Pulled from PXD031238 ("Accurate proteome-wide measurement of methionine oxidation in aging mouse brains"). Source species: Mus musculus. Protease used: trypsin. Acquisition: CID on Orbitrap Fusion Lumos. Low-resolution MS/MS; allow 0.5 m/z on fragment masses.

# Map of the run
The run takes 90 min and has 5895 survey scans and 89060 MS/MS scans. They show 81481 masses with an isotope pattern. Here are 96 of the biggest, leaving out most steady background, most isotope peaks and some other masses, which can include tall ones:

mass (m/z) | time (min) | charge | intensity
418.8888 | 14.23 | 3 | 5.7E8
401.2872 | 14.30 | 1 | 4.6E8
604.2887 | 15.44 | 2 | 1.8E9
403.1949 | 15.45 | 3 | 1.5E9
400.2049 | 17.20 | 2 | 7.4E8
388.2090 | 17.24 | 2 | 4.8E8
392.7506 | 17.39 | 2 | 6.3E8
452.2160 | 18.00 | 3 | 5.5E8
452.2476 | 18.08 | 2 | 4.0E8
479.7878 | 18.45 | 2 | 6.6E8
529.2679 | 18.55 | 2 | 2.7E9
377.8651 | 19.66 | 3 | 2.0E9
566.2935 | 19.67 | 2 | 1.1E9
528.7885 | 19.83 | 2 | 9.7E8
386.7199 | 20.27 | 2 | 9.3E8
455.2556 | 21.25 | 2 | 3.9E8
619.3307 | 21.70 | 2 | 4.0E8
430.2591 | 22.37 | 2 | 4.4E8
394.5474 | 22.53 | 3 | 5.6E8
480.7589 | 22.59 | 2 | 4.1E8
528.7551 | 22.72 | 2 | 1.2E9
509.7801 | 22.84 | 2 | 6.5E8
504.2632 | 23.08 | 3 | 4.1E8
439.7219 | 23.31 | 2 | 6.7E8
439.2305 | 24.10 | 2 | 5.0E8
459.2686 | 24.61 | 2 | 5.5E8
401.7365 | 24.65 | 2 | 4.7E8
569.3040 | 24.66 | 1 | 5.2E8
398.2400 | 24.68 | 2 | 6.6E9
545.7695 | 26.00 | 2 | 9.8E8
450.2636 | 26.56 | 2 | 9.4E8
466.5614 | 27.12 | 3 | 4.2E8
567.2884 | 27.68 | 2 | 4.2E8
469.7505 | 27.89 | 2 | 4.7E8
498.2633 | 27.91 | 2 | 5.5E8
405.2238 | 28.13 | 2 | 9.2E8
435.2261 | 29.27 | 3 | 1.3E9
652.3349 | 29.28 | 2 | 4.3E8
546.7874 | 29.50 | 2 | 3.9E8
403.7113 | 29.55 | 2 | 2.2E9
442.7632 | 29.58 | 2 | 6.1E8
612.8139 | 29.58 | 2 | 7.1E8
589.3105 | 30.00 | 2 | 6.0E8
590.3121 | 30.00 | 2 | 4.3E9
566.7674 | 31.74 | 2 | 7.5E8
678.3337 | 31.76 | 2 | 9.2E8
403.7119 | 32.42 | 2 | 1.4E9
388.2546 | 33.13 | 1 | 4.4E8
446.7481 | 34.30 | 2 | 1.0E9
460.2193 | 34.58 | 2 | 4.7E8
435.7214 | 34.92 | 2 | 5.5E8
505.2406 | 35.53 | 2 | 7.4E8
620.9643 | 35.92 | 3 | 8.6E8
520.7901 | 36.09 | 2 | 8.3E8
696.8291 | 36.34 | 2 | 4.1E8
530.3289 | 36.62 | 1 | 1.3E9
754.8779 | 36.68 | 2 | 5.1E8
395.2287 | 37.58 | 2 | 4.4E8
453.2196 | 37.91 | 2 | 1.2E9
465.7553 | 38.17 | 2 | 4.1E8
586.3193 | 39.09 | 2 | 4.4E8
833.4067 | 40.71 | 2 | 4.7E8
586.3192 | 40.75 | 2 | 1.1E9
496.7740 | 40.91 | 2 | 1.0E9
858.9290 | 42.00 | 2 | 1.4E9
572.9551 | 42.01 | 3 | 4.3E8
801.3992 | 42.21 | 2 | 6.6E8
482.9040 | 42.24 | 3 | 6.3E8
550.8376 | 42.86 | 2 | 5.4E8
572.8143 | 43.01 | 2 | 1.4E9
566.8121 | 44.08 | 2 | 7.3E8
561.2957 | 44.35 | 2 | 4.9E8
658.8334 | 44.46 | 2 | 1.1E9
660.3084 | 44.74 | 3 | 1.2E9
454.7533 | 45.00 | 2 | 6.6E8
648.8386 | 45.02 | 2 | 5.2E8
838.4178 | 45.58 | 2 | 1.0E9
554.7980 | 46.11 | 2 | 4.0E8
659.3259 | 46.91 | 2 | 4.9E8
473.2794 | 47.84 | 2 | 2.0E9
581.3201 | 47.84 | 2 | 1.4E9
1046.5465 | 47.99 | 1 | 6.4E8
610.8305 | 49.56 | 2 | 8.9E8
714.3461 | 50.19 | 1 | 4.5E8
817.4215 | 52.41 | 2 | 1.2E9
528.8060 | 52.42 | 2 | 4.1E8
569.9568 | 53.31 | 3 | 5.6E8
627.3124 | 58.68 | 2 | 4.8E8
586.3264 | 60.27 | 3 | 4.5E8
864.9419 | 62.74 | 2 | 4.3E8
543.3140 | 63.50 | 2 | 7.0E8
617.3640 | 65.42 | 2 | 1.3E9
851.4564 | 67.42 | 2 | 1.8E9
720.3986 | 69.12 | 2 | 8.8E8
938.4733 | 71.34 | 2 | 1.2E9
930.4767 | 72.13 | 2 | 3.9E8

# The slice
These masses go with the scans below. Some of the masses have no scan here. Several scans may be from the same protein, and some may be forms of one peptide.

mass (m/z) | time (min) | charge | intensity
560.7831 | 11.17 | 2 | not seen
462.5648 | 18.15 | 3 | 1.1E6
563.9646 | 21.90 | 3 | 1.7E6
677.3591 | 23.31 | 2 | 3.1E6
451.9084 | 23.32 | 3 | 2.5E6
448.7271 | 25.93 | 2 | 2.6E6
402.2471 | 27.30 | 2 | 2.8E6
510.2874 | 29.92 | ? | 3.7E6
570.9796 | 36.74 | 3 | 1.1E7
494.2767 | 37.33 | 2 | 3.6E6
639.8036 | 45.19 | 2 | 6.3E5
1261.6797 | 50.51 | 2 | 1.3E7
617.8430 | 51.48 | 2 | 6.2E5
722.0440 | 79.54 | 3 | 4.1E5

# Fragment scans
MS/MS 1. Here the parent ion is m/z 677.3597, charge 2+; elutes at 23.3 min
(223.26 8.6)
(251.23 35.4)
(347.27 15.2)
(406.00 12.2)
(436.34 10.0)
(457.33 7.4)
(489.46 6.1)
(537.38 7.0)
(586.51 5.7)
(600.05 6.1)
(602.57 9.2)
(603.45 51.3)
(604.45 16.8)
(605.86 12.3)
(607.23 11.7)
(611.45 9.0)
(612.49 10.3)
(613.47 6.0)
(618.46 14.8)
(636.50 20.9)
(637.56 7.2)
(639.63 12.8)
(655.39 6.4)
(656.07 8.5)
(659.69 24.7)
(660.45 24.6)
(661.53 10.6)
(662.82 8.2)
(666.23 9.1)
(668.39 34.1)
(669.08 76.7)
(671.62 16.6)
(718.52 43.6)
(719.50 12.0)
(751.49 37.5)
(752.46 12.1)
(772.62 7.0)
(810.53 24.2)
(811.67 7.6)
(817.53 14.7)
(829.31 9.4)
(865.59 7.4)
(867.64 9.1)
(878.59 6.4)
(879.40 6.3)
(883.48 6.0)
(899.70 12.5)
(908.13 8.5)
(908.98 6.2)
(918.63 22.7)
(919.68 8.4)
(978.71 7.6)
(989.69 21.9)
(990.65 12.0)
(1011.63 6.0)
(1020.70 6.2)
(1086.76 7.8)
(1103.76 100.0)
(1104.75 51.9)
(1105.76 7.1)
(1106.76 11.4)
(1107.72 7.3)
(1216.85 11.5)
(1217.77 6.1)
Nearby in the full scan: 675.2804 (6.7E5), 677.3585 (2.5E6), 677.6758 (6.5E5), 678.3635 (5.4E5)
Peptide call: HLNATVN[Deamidated]NLQTK 0.98
Peak identities: y4 489.46; y5 603.45; y6 718.52; y7 817.53; y8 918.63; y9 989.69; y10 1103.76; y11 1216.85; b2 251.23; b4 436.34; b5 537.38; b6 636.50; b7 751.49; b8 865.59; b9 978.71; b10 1106.76; y5-NH3 586.51; y10-NH3 1086.76; y11-H2O^2 600.05; b3-H2O 347.27; b6-H2O 618.46; a2 223.26; prec-H2O^2 668.39; y5 iso1 604.45; b6 iso1 637.56; y6 iso1 719.50; b7 iso1 752.46; y8 iso1 919.68; y9 iso1 990.65; y10 iso1 1104.75; b10 iso1 1107.72; y11 iso1 1217.77

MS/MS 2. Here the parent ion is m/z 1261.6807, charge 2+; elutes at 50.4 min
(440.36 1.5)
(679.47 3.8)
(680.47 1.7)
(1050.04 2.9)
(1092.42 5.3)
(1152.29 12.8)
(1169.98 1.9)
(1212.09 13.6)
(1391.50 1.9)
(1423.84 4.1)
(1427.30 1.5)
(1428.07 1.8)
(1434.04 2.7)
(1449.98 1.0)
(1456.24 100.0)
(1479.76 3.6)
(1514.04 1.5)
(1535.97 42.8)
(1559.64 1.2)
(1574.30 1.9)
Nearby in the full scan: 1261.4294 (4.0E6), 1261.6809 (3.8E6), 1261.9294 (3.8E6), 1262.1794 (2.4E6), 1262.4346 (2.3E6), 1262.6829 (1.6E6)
Peptide call: IHNGQKLVVPGLLGSM[Oxidation]ALSNHYR selected as M+2 0.45
Peak identities: y19^2 1050.04; b21^2 1092.42

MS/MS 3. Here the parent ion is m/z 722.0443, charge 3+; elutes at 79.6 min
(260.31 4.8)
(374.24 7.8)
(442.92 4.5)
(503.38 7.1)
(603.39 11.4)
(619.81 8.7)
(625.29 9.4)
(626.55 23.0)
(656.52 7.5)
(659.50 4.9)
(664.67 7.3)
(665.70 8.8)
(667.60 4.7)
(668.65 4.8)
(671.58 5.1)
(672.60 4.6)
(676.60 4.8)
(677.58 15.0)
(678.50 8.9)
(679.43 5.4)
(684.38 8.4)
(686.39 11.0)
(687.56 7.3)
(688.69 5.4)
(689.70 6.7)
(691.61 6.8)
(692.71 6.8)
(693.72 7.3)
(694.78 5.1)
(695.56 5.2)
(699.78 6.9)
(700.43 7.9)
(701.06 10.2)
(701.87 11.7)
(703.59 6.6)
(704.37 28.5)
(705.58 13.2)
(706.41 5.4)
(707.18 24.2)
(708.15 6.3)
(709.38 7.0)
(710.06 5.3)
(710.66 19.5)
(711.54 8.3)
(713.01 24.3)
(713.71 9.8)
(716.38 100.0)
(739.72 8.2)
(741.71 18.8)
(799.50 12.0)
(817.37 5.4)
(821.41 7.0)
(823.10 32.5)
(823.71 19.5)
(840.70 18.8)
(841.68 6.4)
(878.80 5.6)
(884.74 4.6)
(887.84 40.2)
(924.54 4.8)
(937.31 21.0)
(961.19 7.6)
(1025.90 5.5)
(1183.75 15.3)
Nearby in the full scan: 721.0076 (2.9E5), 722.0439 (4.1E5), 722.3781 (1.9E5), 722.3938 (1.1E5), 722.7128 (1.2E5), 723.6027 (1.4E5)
Peptide call: QYVEYQDQILHALQFIR 0.99
Peak identities: y5 676.60; y7^2 442.92; y10^2 619.81; y11^2 677.58; y12^2 741.71; y13^2 823.10; y14^2 887.84; y15^2 937.31; y15^3 625.29; b11^2 709.38; prec-H2O^3 716.38

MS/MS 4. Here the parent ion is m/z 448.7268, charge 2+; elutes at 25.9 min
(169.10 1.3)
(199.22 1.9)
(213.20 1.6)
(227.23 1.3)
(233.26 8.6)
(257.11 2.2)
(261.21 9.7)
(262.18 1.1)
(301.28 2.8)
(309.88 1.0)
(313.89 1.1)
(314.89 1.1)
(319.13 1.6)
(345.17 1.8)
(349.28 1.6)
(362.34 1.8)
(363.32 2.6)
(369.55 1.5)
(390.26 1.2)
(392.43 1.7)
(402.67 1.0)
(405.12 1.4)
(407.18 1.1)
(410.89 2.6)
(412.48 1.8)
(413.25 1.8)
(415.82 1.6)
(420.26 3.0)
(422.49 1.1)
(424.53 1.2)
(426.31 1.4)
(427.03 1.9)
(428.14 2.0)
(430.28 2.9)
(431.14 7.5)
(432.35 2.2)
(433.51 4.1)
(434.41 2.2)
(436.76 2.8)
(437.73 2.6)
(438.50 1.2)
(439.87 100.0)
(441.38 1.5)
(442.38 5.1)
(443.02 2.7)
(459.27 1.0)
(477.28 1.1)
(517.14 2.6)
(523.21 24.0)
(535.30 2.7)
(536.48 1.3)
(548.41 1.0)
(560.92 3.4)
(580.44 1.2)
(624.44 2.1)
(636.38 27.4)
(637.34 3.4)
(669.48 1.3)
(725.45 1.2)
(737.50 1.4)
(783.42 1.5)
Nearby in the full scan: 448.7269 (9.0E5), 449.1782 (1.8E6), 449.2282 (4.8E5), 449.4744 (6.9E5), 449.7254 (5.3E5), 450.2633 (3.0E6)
Peptide call: LFTDASSR 0.85; or IFTDASSR 0.15
These differ only by I and L, which have the same mass.
Peak identities for the first candidate: y4 420.26; y5 535.30; y6 636.38; b2 261.21; y5-H2O 517.14; a2 233.26; prec-H2O^2 439.87; y5 iso1 536.48; y6 iso1 637.34

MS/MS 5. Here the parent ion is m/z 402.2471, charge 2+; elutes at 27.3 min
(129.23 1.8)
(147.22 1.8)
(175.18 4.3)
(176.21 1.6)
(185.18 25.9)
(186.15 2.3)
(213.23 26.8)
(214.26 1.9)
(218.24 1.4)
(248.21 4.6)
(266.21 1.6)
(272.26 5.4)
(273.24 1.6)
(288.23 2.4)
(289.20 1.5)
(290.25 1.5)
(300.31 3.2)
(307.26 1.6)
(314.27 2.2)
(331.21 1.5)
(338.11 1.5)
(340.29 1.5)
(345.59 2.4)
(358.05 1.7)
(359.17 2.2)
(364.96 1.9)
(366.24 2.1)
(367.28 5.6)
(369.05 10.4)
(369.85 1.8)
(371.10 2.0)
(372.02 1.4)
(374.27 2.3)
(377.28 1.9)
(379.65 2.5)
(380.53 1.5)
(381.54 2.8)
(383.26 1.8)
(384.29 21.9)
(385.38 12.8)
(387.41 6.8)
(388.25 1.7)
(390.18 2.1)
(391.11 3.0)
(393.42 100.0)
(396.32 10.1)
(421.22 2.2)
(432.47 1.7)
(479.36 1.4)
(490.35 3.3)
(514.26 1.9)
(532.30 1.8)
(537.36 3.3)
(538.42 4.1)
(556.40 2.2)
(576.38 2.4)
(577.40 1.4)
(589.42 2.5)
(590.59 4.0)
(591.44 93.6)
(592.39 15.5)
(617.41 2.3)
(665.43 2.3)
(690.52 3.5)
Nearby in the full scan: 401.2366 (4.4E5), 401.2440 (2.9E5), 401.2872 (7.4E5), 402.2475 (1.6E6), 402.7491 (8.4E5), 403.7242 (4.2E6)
Peptide call: IVTLETK 0.98
Peak identities: y2 248.21; y4 490.35; y5 591.44; y6 690.52; b2 213.23; b3 314.27; b5 556.40; y3-H2O 359.17; b5-H2O 538.42; a2 185.18; prec-H2O^2 393.42; y5 iso1 592.39

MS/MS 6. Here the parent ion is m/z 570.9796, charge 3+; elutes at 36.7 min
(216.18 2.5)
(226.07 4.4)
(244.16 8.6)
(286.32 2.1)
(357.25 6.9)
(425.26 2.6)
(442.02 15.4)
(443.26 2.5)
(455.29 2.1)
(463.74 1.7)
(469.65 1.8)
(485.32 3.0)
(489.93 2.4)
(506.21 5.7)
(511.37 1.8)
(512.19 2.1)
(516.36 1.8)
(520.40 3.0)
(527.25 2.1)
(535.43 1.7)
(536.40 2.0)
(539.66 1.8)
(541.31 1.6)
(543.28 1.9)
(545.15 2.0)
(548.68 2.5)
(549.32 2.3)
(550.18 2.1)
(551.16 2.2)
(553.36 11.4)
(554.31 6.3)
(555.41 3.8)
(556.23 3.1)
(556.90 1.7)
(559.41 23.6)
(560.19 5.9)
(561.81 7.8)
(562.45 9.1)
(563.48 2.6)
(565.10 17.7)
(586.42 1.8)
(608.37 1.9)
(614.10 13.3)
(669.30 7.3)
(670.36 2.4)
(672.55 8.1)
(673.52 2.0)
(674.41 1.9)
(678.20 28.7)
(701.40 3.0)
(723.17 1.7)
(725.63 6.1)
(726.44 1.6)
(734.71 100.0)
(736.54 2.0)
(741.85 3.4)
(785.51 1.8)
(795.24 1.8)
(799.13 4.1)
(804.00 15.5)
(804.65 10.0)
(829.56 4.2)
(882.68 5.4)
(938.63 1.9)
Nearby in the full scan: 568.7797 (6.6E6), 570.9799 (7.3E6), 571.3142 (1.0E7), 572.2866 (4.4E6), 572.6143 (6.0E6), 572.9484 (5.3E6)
Peptide call: NELQTDKPITPLVDK 0.99
Peak identities: y5^2 286.32; y6 672.55; y8 882.68; y8^2 442.02; y11^2 614.10; y12^2 678.20; y13^2 734.71; y14^2 799.13; b2 244.16; b3 357.25; b4 485.32; b6 701.40; b7 829.56; b9^2 520.40; y5-H2O 553.36; a2 216.18; prec-H2O^3 565.10; y6 iso1 673.52

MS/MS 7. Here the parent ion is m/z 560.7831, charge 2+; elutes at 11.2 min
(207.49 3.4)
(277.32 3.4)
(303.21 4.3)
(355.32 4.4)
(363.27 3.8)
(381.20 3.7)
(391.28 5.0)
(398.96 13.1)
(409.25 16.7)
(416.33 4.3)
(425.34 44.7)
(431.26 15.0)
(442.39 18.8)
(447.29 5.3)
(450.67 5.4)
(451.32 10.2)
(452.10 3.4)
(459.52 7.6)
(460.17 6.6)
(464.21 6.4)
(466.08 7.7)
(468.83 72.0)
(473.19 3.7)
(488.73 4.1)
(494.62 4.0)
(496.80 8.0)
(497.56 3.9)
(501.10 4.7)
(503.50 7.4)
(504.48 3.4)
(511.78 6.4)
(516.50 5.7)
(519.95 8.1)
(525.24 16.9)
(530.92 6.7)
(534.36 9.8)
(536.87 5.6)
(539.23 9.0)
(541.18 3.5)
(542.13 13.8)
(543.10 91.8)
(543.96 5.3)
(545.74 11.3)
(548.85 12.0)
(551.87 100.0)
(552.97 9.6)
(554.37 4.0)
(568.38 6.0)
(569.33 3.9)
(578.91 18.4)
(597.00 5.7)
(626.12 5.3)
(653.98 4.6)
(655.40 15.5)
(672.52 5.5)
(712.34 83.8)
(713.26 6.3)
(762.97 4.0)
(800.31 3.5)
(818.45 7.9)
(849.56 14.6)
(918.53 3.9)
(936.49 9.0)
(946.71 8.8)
Peptide call: ALSHGSHQQR 0.99
Peak identities: y2 303.21; y3 431.26; y4 568.38; y5 655.40; y6 712.34; y7 849.56; y7^2 425.34; y8 936.49; y8^2 468.83; b4 409.25; b8 818.45; b4-H2O 391.28; a4 381.20; y9^2 or a6 525.24; prec-H2O^2 551.87; y6 iso1 713.26

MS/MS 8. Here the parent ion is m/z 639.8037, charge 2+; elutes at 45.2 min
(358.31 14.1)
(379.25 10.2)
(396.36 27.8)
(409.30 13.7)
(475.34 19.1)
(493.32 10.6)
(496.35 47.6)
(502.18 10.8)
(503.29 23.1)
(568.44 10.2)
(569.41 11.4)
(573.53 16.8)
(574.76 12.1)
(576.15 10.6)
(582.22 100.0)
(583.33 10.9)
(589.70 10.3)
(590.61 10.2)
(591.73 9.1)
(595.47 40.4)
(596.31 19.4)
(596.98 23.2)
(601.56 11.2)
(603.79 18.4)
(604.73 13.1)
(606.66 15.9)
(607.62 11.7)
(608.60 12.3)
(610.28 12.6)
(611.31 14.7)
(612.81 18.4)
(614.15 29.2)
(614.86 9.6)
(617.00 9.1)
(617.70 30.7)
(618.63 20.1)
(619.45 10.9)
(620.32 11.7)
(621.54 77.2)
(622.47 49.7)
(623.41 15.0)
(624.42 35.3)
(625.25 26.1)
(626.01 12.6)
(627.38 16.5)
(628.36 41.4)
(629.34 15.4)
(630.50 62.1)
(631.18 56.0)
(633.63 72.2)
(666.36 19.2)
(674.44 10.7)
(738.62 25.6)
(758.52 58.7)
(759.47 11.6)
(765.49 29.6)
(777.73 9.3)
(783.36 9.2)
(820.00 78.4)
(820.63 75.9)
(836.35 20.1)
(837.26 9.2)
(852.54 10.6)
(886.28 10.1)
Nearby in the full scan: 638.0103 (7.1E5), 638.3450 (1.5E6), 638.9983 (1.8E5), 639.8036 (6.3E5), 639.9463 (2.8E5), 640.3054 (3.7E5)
Peptide call: EYDIYVSYAR 0.98
Peak identities: y3 409.30; y4 496.35; y5 595.47; y6 758.52; b6 783.36; b4-H2O 503.29; b5-H2O 666.36; b6-H2O 765.49; b7-H2O 852.54; a4 493.32; prec-H2O^2 631.18; y5 iso1 596.31; y6 iso1 759.47

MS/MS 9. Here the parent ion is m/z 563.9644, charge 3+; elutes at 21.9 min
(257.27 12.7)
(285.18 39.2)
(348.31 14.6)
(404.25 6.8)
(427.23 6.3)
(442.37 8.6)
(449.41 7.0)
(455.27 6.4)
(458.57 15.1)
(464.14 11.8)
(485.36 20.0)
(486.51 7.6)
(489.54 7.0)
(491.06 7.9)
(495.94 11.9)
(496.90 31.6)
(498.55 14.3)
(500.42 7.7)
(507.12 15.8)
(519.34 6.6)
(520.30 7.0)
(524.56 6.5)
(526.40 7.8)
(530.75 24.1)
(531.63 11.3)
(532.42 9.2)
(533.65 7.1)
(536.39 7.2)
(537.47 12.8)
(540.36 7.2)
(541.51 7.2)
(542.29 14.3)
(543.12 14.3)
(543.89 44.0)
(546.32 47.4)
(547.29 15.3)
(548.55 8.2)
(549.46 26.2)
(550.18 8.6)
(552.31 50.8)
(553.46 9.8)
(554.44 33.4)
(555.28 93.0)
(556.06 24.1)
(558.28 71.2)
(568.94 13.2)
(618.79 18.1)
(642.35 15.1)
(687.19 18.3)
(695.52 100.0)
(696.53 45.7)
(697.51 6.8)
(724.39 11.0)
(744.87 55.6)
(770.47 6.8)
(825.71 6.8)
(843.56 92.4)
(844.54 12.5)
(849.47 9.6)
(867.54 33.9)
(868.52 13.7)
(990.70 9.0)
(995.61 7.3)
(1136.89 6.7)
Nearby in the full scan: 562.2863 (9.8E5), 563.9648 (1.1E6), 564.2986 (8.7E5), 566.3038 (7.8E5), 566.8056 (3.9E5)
Peptide call: TTDHVPSEKPLPSGPK 0.99
Peak identities: y5 485.36; y7 695.52; y7^2 348.31; y10^2 520.30; y11 1136.89; y11^2 568.94; y12^2 618.79; y13^2 687.19; y14^2 744.87; y14^3 496.90; y15^3 530.75; b4 455.27; b5 554.44; b8 867.54; b9 995.61; b9^2 498.55; b13^3 464.14; b5-H2O 536.39; b8-H2O 849.47; b9-H2O^2 489.54; a5 526.40; prec-H2O^3 558.28; y5 iso1 486.51; y7 iso1 696.53; b8 iso1 868.52

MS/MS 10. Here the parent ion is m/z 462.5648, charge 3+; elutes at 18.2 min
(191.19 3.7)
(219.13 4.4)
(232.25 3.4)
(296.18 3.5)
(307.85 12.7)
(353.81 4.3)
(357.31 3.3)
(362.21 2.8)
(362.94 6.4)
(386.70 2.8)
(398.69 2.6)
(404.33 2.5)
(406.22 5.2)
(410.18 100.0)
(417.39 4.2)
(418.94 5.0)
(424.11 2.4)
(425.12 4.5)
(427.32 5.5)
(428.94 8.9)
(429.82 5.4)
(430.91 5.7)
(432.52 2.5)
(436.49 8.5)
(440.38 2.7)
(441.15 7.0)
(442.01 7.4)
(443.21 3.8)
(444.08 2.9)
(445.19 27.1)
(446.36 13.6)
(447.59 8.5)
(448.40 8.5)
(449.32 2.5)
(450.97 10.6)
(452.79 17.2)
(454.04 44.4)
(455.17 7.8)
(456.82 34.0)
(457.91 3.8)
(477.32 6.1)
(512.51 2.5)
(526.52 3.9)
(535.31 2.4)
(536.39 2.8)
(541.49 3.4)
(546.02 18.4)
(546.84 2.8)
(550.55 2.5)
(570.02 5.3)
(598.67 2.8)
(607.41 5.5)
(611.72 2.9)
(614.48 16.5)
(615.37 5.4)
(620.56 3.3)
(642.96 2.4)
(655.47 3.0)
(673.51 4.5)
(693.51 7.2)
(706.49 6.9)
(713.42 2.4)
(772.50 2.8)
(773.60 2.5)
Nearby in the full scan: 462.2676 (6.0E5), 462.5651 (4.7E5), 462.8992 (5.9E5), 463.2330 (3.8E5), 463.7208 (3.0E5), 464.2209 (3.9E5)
Peptide call: TGHYTLVHDNTK 0.99
Peak identities: y3 362.21; y4 477.32; y5^2 307.85; y6 713.42; y9^2 546.02; y10^3 410.18; y11^3 428.94; b3 296.18; b7 772.50; y10^2 or y5 614.48; prec-H2O^3 456.82

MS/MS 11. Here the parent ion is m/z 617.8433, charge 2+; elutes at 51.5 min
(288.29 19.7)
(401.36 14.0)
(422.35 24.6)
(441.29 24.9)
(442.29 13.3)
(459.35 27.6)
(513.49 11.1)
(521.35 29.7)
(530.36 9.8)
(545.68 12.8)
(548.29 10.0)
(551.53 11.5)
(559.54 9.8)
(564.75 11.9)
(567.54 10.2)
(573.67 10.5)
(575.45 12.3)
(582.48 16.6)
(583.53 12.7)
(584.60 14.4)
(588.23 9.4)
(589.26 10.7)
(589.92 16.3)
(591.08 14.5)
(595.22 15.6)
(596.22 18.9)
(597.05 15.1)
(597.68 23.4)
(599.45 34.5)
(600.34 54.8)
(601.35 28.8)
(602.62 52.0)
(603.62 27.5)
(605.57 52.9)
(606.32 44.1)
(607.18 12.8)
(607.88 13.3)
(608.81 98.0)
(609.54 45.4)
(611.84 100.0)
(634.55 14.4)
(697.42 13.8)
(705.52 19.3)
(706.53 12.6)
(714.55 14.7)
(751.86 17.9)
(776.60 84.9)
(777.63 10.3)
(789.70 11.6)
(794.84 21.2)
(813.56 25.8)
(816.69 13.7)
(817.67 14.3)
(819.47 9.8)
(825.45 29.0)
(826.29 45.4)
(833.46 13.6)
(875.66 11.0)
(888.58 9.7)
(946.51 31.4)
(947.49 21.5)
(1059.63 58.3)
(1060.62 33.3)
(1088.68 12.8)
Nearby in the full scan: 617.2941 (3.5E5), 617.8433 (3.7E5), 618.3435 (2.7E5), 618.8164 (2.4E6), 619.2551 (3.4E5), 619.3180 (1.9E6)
Peptide call: SGNTVAALVFQK 0.99
Peak identities: y3 422.35; y4 521.35; y5 634.55; y6 705.52; y7 776.60; y8 875.66; b5 459.35; b6 530.36; b8 714.55; b9 813.56; b11 1088.68; b5-H2O 441.29; b8-NH3 697.42; prec-H2O^2 608.81; y7 iso1 777.63

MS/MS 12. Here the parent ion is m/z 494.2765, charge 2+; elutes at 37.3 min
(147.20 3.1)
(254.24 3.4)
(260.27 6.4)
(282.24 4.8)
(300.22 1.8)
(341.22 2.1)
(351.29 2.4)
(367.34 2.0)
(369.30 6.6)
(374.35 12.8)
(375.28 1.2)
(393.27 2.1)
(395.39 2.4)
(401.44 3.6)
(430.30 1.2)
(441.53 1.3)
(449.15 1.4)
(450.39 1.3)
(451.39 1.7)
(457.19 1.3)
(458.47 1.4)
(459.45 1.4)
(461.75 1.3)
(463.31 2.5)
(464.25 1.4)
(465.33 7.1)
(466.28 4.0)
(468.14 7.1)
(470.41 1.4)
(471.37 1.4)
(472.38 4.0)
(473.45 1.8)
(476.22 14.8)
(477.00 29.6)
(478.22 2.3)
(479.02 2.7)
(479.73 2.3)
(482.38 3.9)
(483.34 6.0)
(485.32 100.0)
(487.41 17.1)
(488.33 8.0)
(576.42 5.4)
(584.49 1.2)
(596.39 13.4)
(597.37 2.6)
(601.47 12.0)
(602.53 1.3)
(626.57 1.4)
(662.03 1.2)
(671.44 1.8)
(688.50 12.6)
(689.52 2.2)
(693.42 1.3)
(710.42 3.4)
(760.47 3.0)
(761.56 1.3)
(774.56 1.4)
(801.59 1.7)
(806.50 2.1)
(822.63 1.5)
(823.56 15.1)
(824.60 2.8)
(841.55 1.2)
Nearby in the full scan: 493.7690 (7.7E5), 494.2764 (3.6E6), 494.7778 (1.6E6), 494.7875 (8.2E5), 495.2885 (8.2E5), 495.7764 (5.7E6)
Peptide call: EGLSNINLK 0.98
Peak identities: y1 147.20; y2 260.27; y3 374.35; y4 487.41; y5 601.47; y6 688.50; y7^2 401.44; b3-H2O 282.24; b4-H2O 369.30; b5-H2O 483.34; b6-H2O 596.39; b7-H2O 710.42; b8-H2O 823.56; prec-H2O^2 485.32; y3 iso1 375.28; y5 iso1 602.53; y6 iso1 689.52

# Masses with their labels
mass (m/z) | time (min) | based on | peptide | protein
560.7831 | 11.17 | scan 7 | ALSHGSHQQR | Nptxr
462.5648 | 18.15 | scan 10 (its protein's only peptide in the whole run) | TGHYTLVHDNTK | Ogfod1 (rests on one peptide)
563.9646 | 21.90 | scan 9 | TTDHVPSEKPLPSGPK | Tbck
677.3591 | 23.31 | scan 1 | HLNATVN[Deamidated]NLQTK | Rufy3
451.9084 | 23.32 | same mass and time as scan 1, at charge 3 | HLNATVN[Deamidated]NLQTK | Rufy3
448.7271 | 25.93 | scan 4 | LFTDASSR | Kcnn2 (or a close relative)
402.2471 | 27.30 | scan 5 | IVTLETK | Kcnn2
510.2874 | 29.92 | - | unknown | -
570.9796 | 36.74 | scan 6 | NELQTDKPITPLVDK | Armt1
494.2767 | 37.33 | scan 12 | EGLSNINLK | Eef1akmt2
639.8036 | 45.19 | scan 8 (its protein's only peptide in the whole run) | EYDIYVSYAR | Il1rap (rests on one peptide)
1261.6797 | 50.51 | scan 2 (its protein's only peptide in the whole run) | IHNGQKLVVPGLLGSM[Oxidation]ALSNHYR selected as M+2 (only a guess) | Fbxo3, if the peptide is right (rests on one peptide)
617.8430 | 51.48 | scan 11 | SGNTVAALVFQK | Eef1akmt2
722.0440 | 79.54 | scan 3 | QYVEYQDQILHALQFIR | Epg5

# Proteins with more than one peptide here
- Scans 4 and 5: 2 peptides of Small conductance calcium-activated potassium channel protein 2 (Kcnn2, P58390). These scans cover residues 539-546 and 767-773 of its 839 residues. 1 of the peptides could also come from a close relative.
- Scans 11 and 12: 2 peptides of EEF1A lysine methyltransferase 2 (Eef1akmt2, Q9D853). These scans cover residues 125-133 and 224-235 of its 244 residues.